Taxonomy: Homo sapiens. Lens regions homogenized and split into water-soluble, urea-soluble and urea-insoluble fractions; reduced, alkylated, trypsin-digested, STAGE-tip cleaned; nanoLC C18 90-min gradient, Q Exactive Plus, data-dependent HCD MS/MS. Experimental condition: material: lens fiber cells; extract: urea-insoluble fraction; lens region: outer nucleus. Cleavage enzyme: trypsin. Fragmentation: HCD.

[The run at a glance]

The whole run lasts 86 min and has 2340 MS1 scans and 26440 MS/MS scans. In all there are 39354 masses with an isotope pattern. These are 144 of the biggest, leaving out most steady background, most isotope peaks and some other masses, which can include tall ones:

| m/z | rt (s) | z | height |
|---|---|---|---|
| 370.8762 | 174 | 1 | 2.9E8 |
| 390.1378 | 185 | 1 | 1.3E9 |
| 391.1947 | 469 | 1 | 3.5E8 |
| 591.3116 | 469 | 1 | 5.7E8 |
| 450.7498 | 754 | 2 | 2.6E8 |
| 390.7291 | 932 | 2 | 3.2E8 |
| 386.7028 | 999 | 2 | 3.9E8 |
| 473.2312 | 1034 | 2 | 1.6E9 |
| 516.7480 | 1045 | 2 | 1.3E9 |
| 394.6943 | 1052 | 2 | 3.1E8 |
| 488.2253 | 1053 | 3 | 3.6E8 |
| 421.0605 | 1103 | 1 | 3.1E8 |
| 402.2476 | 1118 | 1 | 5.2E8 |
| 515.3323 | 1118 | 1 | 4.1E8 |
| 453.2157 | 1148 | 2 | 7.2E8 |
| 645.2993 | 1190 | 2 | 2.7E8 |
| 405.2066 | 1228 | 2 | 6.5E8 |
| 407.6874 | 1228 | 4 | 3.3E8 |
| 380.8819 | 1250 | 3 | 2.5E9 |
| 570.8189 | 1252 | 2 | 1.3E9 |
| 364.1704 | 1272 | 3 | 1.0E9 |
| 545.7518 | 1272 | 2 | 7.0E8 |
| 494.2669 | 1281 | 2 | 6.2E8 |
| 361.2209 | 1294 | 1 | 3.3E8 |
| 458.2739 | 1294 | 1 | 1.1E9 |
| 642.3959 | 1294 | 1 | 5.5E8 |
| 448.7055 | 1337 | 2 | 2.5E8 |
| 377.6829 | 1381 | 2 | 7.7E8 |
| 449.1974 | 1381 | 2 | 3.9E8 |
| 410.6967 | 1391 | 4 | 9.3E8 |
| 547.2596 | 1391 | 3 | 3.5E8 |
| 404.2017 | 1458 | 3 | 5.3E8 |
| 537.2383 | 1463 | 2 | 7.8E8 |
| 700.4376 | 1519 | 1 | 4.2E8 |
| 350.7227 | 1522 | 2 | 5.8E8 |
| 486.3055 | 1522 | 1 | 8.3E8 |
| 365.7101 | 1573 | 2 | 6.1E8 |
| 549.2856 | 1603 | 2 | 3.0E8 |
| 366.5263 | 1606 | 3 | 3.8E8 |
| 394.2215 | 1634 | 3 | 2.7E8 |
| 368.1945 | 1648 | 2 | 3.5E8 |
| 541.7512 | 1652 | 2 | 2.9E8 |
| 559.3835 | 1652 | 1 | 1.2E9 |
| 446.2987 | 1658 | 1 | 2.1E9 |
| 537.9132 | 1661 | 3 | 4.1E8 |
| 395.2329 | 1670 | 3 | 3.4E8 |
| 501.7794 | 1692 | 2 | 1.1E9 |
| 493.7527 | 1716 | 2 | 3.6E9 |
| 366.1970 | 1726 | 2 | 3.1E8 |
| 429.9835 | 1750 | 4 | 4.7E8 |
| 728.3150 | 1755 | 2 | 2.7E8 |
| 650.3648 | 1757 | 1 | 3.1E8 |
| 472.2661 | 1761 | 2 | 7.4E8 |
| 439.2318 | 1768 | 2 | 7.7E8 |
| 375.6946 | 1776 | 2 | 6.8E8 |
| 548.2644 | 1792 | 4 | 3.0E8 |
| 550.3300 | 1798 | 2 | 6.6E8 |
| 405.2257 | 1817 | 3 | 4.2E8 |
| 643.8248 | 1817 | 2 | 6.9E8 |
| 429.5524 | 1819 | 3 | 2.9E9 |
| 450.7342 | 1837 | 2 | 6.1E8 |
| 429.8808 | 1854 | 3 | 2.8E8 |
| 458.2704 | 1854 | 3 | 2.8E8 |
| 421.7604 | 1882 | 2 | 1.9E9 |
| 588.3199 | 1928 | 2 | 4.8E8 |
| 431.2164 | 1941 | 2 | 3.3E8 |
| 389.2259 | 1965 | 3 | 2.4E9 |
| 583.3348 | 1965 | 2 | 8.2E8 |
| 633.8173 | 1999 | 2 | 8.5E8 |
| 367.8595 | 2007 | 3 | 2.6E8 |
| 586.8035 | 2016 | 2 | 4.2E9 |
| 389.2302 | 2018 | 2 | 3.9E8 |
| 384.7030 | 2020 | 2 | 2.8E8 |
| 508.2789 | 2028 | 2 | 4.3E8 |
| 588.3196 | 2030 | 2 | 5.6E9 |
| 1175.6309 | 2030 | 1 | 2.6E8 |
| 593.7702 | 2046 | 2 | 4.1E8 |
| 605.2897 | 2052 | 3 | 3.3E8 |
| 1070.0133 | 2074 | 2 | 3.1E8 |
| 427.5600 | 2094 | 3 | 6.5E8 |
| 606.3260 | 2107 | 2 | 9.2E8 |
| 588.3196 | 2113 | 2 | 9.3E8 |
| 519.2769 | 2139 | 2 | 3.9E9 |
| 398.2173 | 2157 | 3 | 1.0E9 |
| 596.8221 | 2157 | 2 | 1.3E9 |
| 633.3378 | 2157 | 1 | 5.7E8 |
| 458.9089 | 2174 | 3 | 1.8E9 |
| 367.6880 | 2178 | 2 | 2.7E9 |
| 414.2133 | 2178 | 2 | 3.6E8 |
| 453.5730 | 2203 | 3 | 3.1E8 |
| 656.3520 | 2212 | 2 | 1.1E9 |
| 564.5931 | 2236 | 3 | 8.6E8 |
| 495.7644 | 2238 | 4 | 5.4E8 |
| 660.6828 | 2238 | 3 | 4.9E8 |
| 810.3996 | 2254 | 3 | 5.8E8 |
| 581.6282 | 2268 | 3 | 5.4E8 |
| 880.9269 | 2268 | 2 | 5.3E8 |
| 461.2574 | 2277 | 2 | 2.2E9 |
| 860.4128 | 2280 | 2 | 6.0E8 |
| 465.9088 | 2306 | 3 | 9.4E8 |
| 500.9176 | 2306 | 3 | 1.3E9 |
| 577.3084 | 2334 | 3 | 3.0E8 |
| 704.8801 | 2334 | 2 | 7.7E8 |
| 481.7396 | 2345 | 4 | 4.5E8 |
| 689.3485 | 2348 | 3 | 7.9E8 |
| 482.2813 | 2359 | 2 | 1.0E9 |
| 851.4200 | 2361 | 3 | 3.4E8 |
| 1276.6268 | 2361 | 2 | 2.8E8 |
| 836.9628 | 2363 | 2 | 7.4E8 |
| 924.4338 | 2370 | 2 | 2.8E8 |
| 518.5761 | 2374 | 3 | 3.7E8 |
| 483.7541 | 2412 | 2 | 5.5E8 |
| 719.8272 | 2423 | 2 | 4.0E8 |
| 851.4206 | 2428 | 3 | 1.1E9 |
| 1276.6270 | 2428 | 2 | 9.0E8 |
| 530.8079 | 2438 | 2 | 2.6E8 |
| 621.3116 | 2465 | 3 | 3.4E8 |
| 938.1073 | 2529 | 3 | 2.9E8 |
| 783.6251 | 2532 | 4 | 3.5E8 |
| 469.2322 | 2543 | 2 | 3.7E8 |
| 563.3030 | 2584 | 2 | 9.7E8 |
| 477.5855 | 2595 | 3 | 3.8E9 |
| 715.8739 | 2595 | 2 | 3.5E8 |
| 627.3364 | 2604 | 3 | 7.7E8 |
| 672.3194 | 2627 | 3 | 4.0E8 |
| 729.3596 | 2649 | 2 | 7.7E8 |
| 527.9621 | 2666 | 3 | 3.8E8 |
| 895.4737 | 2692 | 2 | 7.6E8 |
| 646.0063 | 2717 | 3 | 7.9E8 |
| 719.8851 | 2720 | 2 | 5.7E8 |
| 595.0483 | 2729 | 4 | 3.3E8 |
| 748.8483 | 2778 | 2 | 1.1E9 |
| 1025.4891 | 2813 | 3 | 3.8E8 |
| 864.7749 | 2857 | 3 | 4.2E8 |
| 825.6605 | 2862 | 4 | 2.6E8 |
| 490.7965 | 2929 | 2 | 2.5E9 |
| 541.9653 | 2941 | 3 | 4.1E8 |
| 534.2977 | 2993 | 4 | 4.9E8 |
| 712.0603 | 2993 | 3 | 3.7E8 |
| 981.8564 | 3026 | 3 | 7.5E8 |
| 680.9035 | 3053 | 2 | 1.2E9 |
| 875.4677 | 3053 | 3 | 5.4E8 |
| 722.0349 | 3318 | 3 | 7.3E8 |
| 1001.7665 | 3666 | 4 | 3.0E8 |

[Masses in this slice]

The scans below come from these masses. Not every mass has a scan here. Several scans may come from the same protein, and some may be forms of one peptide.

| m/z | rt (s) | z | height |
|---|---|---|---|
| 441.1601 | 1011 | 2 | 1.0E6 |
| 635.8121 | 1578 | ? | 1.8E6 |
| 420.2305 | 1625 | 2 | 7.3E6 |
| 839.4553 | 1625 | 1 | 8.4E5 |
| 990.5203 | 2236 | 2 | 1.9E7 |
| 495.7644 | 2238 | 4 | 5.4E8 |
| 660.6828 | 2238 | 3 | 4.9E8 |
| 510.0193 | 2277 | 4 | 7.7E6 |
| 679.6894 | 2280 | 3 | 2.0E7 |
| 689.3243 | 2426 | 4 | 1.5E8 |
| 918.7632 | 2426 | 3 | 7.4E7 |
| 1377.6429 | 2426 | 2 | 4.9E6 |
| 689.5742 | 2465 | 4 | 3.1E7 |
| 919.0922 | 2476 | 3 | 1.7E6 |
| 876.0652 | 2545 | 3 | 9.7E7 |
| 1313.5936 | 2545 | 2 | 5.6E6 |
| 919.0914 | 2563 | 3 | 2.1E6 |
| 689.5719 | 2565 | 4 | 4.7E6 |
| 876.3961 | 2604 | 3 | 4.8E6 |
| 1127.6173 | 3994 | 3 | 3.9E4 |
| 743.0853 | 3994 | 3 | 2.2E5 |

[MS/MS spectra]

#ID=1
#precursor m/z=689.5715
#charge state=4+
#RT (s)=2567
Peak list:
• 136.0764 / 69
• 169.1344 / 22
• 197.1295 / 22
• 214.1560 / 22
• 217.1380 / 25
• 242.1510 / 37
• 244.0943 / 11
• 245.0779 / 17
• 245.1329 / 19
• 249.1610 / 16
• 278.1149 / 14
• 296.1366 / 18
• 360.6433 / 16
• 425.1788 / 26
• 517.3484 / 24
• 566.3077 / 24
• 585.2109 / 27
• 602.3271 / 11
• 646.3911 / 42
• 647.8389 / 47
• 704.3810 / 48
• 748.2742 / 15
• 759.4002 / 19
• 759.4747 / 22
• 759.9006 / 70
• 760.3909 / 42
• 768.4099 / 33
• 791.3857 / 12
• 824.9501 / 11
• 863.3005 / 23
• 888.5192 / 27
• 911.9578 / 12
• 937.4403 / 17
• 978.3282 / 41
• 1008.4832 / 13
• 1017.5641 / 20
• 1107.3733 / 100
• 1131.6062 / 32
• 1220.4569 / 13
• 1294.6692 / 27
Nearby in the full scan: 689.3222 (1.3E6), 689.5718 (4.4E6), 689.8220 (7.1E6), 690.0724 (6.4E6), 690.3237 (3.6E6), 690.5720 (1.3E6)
Fragment matches:
517.35	y4
646.39	y5 +E
759.47	y6 +I
888.52	y7 +Q(+0.98)
1017.56	y8 +E
1131.61	y9 +N
566.31	y9++
1294.67	y10 +Y
647.84	y10++
704.38	y11++ +L
768.41	y12++ +Q
824.95	y13++ +I
296.14	b3 +SAH
425.18	b4 +E
585.21	b5 +C(+57.02)
748.27	b6 +Y
863.30	b7 +D
978.33	b8 +D
1107.37	b9 +E
1220.46	b10 +I
759.40	y12-H2O++
759.90	y12-NH3++
214.16	internal-IQ-CO
242.15	internal-IQ
244.09	internal-NE
245.08	internal-DE
278.11	internal-YN
136.08	Imm-Y
Top hit: SAHEC(+57.02)YDDEIQLYNEQ(+0.98)IETLRK 98%
Source protein: Filensin (BFSP1, Q12934)

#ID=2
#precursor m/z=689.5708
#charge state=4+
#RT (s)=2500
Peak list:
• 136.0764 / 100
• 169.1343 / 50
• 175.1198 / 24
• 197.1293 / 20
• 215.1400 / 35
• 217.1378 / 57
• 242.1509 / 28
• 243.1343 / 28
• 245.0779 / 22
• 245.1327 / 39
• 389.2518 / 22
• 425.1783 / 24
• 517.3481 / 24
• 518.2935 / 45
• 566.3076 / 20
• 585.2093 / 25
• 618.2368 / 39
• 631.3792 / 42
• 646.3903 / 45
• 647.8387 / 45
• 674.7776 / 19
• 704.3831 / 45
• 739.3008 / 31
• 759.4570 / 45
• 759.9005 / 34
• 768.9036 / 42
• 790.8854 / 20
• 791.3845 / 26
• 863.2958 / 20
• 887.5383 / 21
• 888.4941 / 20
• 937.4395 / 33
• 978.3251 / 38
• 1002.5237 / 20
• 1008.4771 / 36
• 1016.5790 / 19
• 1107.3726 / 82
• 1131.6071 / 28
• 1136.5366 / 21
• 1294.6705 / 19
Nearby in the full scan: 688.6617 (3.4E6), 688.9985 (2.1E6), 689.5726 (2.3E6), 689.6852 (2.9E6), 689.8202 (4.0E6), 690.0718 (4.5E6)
The same precursor as scan 1. A modification may sit on another residue here, which would move the fragments between the two sites. Shared peaks include scan 1's b9, y4, y5, y9, y9++, y10, y10++ and y11++.
Fragment matches:
517.35	y4
646.39	y5 +E
887.54	y7 +QI
1016.58	y8 +E
1131.61	y9 +N(+0.98)
566.31	y9++
1294.67	y10 +Y
647.84	y10++
704.38	y11++ +L
425.18	b4
585.21	b5 +C(+57.02)
863.30	b7 +YD
978.33	b8 +D
1107.37	b9 +E
759.90	y12-NH3++
197.13	internal-TL-H2O
215.14	internal-TL
242.15	internal-IQ
243.13	internal-EI
245.08	internal-DE
136.08	Imm-Y
Top hit: SAHEC(+57.02)YDDEIQLYN(+0.98)EQIETLRK 98%
Source protein: Filensin (BFSP1, Q12934)

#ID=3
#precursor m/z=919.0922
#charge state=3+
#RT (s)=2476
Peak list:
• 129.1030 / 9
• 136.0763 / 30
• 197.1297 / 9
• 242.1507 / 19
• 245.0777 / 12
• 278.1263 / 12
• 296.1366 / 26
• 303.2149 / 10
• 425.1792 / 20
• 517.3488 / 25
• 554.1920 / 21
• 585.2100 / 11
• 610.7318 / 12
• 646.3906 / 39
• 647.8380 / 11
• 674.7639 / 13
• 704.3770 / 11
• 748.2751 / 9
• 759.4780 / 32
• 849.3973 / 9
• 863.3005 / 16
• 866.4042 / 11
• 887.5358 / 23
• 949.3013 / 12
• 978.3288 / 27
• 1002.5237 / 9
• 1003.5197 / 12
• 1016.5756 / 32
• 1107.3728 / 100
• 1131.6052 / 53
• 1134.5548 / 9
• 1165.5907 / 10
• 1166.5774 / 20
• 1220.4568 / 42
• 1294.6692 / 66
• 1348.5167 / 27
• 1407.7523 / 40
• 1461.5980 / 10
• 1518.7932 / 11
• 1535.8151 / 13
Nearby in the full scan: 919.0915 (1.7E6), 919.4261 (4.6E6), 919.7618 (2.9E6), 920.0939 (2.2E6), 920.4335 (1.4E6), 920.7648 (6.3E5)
Same neutral mass as scan 2, at another charge and at about the same time. Recurring here: scan 2's y4, y5, y7, y8, y9, y10, y10++ and y11++.
Fragment matches:
303.21	y2 +RK
517.35	y4 +TL
646.39	y5 +E
759.48	y6 +I
887.54	y7 +Q
1016.58	y8 +E
1131.61	y9 +N(+0.98)
1294.67	y10 +Y
647.84	y10++
1407.75	y11 +L
704.38	y11++
1535.82	y12 +Q
866.40	y20+++
296.14	b3 +SAH
425.18	b4 +E
585.21	b5 +C(+57.02)
748.28	b6 +Y
863.30	b7 +D
978.33	b8 +D
1107.37	b9 +E
554.19	b9++
1220.46	b10 +I
610.73	b10++
1348.52	b11 +Q
674.76	b11++
1461.60	b12 +L
129.10	y1-H2O
1518.79	y12-NH3
278.13	b3-H2O
242.15	internal-IQ
245.08	internal-DE
136.08	Imm-Y
Top hit: SAHEC(+57.02)YDDEIQLYN(+0.98)EQIETLRK 99%
Source protein: Filensin (BFSP1, Q12934)

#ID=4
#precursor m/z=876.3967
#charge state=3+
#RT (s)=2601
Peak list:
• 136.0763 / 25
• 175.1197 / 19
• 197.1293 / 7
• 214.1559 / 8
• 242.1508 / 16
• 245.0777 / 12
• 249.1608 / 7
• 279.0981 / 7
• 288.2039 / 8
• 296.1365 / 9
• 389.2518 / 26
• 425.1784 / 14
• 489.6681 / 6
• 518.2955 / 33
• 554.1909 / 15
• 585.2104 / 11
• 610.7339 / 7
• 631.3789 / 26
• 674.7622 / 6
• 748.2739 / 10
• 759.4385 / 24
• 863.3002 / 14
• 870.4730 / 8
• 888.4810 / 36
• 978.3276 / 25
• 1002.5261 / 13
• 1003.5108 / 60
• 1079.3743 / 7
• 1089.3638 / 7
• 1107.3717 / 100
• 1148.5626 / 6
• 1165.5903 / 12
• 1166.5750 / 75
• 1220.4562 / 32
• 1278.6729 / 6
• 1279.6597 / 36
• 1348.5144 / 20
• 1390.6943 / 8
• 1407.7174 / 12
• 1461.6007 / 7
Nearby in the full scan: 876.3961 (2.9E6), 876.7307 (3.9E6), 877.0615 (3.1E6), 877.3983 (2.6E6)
Relative to scan 2, the neutral mass is about 128.09 Da lighter. Recurring here: scan 2's b4, b5, b7, b8 and b9. Moved by the same mass: scan 2's y4 to 389.25 (y3 here), y5 to 518.30 (y4 here), y7 to 759.44 (y6 here), y8 to 888.48 (y7 here), y9 to 1003.51 (y8 here).
Fragment matches:
175.12	y1 +R
288.20	y2 +L
389.25	y3 +T
518.30	y4 +E
631.38	y5 +I
759.44	y6 +Q
888.48	y7 +E
1003.51	y8 +N(+0.98)
1166.58	y9 +Y
1279.66	y10 +L
1407.72	y11 +Q
296.14	b3 +SAH
425.18	b4 +E
585.21	b5 +C(+57.02)
748.27	b6 +Y
863.30	b7 +D
978.33	b8 +D
489.67	b8++
1107.37	b9 +E
554.19	b9++
1220.46	b10 +I
610.73	b10++
1348.51	b11 +Q
674.76	b11++
1461.60	b12 +L
870.47	y7-H2O
1148.56	y9-H2O
1390.69	y11-NH3
1089.36	b9-H2O
1079.37	a9
214.16	internal-IQ-CO
242.15	internal-IQ
245.08	internal-DE
279.10	internal-YD
136.08	Imm-Y
Top hit: SAHEC(+57.02)YDDEIQLYN(+0.98)EQIETLR 98%
Source protein: Filensin (BFSP1, Q12934)

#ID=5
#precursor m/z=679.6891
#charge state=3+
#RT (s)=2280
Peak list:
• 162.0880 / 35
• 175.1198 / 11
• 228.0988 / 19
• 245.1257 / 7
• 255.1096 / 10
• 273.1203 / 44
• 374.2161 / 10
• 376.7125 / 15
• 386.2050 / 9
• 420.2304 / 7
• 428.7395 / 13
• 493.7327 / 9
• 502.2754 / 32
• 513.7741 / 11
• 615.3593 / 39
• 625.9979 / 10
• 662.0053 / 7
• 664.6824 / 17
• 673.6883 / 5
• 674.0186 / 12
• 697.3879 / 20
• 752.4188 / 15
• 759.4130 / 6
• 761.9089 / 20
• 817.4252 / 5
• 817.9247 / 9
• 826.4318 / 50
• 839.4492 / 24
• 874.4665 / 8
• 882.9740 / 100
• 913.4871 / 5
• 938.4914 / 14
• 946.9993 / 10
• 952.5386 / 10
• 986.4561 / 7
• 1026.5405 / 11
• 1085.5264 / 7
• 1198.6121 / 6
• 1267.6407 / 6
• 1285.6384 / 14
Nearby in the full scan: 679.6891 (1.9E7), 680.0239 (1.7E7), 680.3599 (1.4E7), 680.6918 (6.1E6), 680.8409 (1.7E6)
Fragment matches:
175.12	y1 +R
374.22	y3 +AQ
502.28	y4 +Q
615.36	y5 +L
752.42	y6 +H
376.71	y6++
839.45	y7 +S
420.23	y7++
952.54	y8 +L
697.39	y12++
761.91	y13++ +E
826.43	y14++ +E
882.97	y15++ +L
947.00	y16++ +Q
273.12	b2 +(+57.02)-SQ
386.21	b3 +L
986.46	b8
493.73	b8++
1085.53	b9 +V
1198.61	b10 +L
1285.64	b11 +S
817.43	y14-H2O++
817.92	y14-NH3++
874.47	y15-NH3++
938.49	y16-NH3++
255.11	b2-H2O
1267.64	b11-H2O
245.13	a2
673.69	precursor-H2O+++
674.02	precursor-NH3+++
Top hit: (+57.02)-SQLEEGREVLSHLQAQR 85%
Source protein: Filensin (BFSP1, Q12934)

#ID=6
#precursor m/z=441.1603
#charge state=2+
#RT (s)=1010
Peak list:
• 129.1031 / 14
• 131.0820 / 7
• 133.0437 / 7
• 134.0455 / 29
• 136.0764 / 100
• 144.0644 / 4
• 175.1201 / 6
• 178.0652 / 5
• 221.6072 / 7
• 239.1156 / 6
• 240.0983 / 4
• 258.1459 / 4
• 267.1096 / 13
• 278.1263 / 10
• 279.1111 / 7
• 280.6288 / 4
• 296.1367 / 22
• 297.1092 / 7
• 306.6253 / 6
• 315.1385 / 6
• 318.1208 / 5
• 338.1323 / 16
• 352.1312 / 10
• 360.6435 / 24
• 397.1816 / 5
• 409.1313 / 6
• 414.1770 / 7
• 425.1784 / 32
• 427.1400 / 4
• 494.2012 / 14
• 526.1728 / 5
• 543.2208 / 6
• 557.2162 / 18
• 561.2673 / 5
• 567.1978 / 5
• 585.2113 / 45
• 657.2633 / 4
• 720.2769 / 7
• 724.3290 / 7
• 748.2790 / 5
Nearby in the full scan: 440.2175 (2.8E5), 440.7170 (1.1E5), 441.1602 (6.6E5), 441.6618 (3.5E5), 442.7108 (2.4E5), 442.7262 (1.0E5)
Compared with scan 4, the neutral mass is about 1745.86 Da lighter. Recurring here: scan 4's b3, b4, b5 and b6.
Fragment matches:
134.05	y1 +D
297.11	y2 +Y
296.14	b3 +SAH
425.18	b4 +E
585.21	b5 +C(+57.02)
748.28	b6 +Y
278.13	b3-H2O
567.20	b5-H2O
131.08	a2
397.18	a4
557.22	a5
720.28	a6
239.12	internal-HE-CO
267.11	internal-HE
409.13	internal-HEC(+57.02)-H2O
427.14	internal-HEC(+57.02)
133.04	Imm-C(cam)
136.08	Imm-Y
Top hit: SAHEC(+57.02)YD 85%
Source protein: Filensin (BFSP1, Q12934)

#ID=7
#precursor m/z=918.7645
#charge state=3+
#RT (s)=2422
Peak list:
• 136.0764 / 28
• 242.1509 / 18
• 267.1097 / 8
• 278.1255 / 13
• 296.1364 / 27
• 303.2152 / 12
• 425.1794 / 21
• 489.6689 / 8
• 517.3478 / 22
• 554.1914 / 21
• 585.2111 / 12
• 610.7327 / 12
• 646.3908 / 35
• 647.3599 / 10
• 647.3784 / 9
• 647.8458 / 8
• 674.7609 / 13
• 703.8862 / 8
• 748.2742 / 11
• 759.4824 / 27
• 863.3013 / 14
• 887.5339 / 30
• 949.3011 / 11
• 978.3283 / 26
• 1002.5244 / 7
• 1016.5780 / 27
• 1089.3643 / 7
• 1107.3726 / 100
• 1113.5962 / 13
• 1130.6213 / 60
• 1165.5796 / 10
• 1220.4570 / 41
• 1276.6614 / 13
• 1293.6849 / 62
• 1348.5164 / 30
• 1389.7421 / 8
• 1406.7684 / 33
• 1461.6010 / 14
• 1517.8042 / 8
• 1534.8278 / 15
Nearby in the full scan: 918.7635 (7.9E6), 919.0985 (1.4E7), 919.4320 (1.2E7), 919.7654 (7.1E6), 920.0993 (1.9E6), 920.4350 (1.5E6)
Against scan 2, the neutral mass is about 0.98 Da lighter. The peaks in common include that scan's b5, b7, b8, b9, y4, y5, y7 and y8. Moved by the same mass, divided by the ion's charge: that scan's y9 to 1130.62, y10 to 1293.68, y11++ to 703.89.
Fragment matches:
303.22	y2 +RK
517.35	y4 +TL
646.39	y5 +E
759.48	y6 +I
887.53	y7 +Q
1016.58	y8 +E
1130.62	y9 +N
1293.68	y10 +Y
1406.77	y11 +L
703.89	y11++
1534.83	y12 +Q
296.14	b3 +SAH
425.18	b4 +E
585.21	b5 +C(+57.02)
748.27	b6 +Y
863.30	b7 +D
978.33	b8 +D
489.67	b8++
1107.37	b9 +E
554.19	b9++
1220.46	b10 +I
610.73	b10++
1348.52	b11 +Q
674.76	b11++
1461.60	b12 +L
1113.60	y9-NH3
1276.66	y10-NH3
1389.74	y11-NH3
1517.80	y12-NH3
278.13	b3-H2O
1089.36	b9-H2O
242.15	internal-IQ
267.11	internal-HE
136.08	Imm-Y
Top hit: SAHEC(+57.02)YDDEIQLYNEQIETLRK 99%
Source protein: Filensin (BFSP1, Q12934)

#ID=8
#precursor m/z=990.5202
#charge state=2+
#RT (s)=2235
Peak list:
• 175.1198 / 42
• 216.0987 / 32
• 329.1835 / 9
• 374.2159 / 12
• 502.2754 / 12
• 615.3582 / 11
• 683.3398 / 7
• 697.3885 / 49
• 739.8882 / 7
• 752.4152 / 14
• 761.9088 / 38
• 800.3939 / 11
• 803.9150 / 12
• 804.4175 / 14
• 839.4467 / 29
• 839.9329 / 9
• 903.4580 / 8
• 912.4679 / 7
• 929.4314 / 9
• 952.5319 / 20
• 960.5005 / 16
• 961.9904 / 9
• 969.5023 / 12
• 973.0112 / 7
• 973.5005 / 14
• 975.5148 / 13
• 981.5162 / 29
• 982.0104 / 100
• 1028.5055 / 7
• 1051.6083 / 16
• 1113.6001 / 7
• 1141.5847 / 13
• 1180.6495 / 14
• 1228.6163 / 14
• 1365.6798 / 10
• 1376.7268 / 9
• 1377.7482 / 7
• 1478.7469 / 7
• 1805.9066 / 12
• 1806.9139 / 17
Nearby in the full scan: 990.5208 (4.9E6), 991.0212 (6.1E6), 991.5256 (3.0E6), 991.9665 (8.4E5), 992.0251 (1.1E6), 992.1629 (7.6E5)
Relative to scan 5, the neutral mass is about 57.02 Da lighter. Shared peaks include scan 5's y3, y4, y5, y6, y7, y8, y12++ and y13++. Shifted by that mass: that scan's b2 to 216.10, b3 to 329.18, b8 to 929.43, b9 to 1028.51, b10 to 1141.58.
Fragment matches:
175.12	y1 +R
374.22	y3 +AQ
502.28	y4 +Q
615.36	y5 +L
752.42	y6 +H
839.45	y7 +S
952.53	y8 +L
1051.61	y9 +V
1180.65	y10 +E
697.39	y12++ +GR
761.91	y13++ +E
216.10	b2 +SQ
329.18	b3 +L
800.39	b7
929.43	b8 +E
1028.51	b9 +V
1141.58	b10 +L
1228.62	b11 +S
1365.68	b12 +H
683.34	b12++
1478.75	b13 +L
739.89	b13++
803.92	b14++ +Q
1805.91	b16 +AQ
903.46	b16++
1376.73	y12-NH3
1113.60	a10
981.52	precursor-H2O++
982.01	precursor-NH3++
804.42	b14++ isotope
1806.91	b16 isotope
Top hit: SQLEEGREVLSHLQAQR 99%
Source protein: Filensin (BFSP1, Q12934)

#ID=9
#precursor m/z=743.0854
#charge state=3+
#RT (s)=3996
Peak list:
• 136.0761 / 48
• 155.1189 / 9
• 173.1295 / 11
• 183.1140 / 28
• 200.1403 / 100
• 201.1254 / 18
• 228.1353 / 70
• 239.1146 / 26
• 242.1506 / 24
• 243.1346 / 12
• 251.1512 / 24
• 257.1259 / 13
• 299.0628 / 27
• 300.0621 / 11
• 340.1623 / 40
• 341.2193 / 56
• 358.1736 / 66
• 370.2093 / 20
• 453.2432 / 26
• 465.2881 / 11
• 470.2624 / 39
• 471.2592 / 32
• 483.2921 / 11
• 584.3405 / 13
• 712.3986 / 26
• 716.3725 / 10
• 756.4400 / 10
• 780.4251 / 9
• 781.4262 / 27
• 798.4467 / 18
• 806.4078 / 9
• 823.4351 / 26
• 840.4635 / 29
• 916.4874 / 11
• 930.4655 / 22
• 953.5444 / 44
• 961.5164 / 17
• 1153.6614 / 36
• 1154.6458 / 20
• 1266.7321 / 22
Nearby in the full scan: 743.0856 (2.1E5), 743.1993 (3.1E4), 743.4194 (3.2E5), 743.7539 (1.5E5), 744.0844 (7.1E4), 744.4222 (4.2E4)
Fragment matches:
358.17	y3 +HTT
471.26	y4 +I
584.34	y5 +I
712.40	y6 +Q
840.46	y7 +Q
953.54	y8 +L
1153.66	y10 +SI
1266.73	y11 +I
228.14	b2 +NL
341.22	b3 +L
470.26	b4 +E
798.45	b7 +VQT
961.52	b8 +Y
340.16	y3-H2O
823.44	y7-NH3
453.24	b4-NH3
780.43	b7-H2O
200.14	a2
173.13	internal-IS-CO
183.11	internal-IS-H2O
201.13	internal-IS
239.11	internal-HT
242.15	internal-LQ
243.13	internal-LE
251.15	internal-IH
257.13	internal-QQ
370.21	internal-LQQ
483.29	internal-ILQQ
136.08	Imm-Y
Top hit: NLLEVQTYISILQQIIHTT 98%
Source protein: Filensin (BFSP1, Q12934)

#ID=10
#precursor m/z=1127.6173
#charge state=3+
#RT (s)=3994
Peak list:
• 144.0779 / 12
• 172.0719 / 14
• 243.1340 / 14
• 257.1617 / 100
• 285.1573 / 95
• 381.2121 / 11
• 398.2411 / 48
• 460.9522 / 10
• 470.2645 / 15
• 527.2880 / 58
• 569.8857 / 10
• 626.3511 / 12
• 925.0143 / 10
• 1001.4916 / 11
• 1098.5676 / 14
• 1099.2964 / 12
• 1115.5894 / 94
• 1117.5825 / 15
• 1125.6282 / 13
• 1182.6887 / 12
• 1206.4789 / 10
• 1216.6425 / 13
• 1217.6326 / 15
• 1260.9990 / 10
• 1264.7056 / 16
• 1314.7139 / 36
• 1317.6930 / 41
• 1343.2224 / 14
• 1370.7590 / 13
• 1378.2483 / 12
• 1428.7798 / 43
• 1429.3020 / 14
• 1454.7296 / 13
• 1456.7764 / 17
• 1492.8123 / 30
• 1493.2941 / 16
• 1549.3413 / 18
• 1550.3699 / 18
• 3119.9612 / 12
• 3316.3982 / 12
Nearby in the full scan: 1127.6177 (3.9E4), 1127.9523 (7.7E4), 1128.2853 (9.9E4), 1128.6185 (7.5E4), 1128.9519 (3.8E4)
Fragment matches:
1115.59	y11
1216.64	y12 +T
1317.69	y13 +T
1454.73	y14 +H
1125.63	y21++
1378.25	y25++
172.07	b1 +(+57.02)-N
285.16	b2 +L
398.24	b3 +L
527.29	b4 +E
626.35	b5 +V
1098.57	y11-NH3
381.21	b3-NH3
1001.49	b8-NH3
1314.71	b11-NH3
144.08	a1
257.16	a2
243.13	internal-LE
470.26	internal-LEVQ
Top hit: (+57.02)-NLLEVQTYISILQQIIHTTPPASIVTSGMR 40%
Source protein: Filensin (BFSP1, Q12934), if the peptide is right

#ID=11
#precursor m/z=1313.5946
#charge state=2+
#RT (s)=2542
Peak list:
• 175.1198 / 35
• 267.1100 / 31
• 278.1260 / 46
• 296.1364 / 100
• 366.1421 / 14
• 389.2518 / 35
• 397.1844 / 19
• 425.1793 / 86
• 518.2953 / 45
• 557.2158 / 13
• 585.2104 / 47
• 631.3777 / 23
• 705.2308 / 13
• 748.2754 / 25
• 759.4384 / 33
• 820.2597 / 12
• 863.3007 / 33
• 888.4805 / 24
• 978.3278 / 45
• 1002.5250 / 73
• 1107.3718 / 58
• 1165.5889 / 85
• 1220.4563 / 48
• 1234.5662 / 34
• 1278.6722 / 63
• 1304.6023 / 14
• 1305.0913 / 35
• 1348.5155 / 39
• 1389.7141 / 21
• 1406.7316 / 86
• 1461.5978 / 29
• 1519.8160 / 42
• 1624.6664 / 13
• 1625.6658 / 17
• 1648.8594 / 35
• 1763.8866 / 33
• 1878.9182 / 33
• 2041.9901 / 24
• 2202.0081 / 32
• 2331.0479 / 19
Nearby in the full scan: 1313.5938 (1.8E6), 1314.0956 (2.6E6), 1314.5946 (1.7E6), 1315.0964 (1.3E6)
Relative to scan 4, the neutral mass is about 0.99 Da lighter. Shared peaks include scan 4's b11, b12, y1, y3, y4, y5, y6 and y7. Moved by the same mass: scan 4's y8 to 1002.53, y9 to 1165.59, y10 to 1278.67, y11 to 1406.73.
Fragment matches:
175.12	y1 +R
389.25	y3 +TL
518.30	y4 +E
631.38	y5 +I
759.44	y6 +Q
888.48	y7 +E
1002.53	y8 +N
1165.59	y9 +Y
1278.67	y10 +L
1406.73	y11 +Q
1519.82	y12 +I
1648.86	y13 +E
1763.89	y14 +D
1878.92	y15 +D
2041.99	y16 +Y
2202.01	y17 +C(+57.02)
2331.05	y18 +E
1234.57	y19++ +H
296.14	b3 +SAH
425.18	b4 +E
585.21	b5 +C(+57.02)
748.28	b6 +Y
863.30	b7 +D
978.33	b8 +D
1107.37	b9 +E
1220.46	b10 +I
1348.52	b11 +Q
1461.60	b12 +L
1624.67	b13 +Y
1389.71	y11-NH3
278.13	b3-H2O
397.18	a4
557.22	a5
1305.09	precursor-NH3++
267.11	internal-HE
1625.67	b13 isotope
Top hit: SAHEC(+57.02)YDDEIQLYNEQIETLR 99%
Source protein: Filensin (BFSP1, Q12934)

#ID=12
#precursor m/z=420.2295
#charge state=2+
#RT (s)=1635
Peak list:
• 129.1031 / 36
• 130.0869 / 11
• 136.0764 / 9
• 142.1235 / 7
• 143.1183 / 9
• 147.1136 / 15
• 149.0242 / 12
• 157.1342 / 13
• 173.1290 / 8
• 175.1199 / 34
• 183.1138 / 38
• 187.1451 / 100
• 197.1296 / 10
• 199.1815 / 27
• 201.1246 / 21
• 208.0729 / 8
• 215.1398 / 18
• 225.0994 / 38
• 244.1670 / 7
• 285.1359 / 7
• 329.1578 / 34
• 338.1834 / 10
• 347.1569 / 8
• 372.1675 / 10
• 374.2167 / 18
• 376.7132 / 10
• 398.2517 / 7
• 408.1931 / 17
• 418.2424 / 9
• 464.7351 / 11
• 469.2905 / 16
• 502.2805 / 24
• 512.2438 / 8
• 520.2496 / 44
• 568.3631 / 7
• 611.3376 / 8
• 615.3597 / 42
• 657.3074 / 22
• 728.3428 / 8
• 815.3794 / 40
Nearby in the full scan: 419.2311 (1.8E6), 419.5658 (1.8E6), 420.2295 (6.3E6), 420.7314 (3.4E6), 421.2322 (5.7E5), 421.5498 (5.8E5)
Against scan 8, the neutral mass is about 1140.58 Da lighter. Shared peaks include scan 8's y1, y3, y4 and y5. Shifted by that mass: scan 8's b12 to 225.10 (b2 here).
Fragment matches:
175.12	y1 +R
374.22	y3 +AQ
502.28	y4 +Q
615.36	y5 +L
376.71	y6++ +H
225.10	b2 +SH
338.18	b3 +L
520.25	b5-NH3
Top hit: SHLQAQR 98%
Source protein: Filensin (BFSP1, Q12934)

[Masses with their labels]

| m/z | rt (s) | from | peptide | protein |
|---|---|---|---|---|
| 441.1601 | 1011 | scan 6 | SAHEC(+57.02)YD | BFSP1 |
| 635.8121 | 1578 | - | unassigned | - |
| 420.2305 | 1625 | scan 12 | SHLQAQR | BFSP1 |
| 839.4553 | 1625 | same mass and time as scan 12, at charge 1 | SHLQAQR | BFSP1 |
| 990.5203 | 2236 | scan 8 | SQLEEGREVLSHLQAQR | BFSP1 |
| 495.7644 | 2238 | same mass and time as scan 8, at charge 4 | SQLEEGREVLSHLQAQR | BFSP1 |
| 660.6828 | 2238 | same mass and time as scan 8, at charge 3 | SQLEEGREVLSHLQAQR | BFSP1 |
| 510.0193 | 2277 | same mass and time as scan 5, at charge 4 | (+57.02)-SQLEEGREVLSHLQAQR | BFSP1 |
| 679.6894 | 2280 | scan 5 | (+57.02)-SQLEEGREVLSHLQAQR | BFSP1 |
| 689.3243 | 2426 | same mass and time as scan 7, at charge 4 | SAHEC(+57.02)YDDEIQLYNEQIETLRK | BFSP1 |
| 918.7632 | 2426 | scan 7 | SAHEC(+57.02)YDDEIQLYNEQIETLRK | BFSP1 |
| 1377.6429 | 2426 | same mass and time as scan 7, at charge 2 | SAHEC(+57.02)YDDEIQLYNEQIETLRK | BFSP1 |
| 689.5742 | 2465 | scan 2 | SAHEC(+57.02)YDDEIQLYN(+0.98)EQIETLRK | BFSP1 |
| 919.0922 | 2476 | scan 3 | SAHEC(+57.02)YDDEIQLYN(+0.98)EQIETLRK | BFSP1 |
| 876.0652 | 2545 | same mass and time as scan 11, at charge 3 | SAHEC(+57.02)YDDEIQLYNEQIETLR | BFSP1 |
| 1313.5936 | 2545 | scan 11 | SAHEC(+57.02)YDDEIQLYNEQIETLR | BFSP1 |
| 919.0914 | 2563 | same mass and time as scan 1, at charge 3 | SAHEC(+57.02)YDDEIQLYNEQ(+0.98)IETLRK | BFSP1 |
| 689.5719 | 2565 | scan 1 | SAHEC(+57.02)YDDEIQLYNEQ(+0.98)IETLRK | BFSP1 |
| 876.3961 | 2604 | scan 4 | SAHEC(+57.02)YDDEIQLYN(+0.98)EQIETLR | BFSP1 |
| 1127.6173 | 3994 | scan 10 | (+57.02)-NLLEVQTYISILQQIIHTTPPASIVTSGMR (only a guess) | BFSP1, if the peptide is right |
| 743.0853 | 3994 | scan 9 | NLLEVQTYISILQQIIHTT | BFSP1 |

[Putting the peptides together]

- Scans 1, 2, 3, 4, 5, 6, 7, 8, 9, 11 and 12: 6 peptides of Filensin (BFSP1, Q12934). These scans cover residues 179-197, 223-239 and 255-276 of its 665 residues. Scan 10 may belong here too.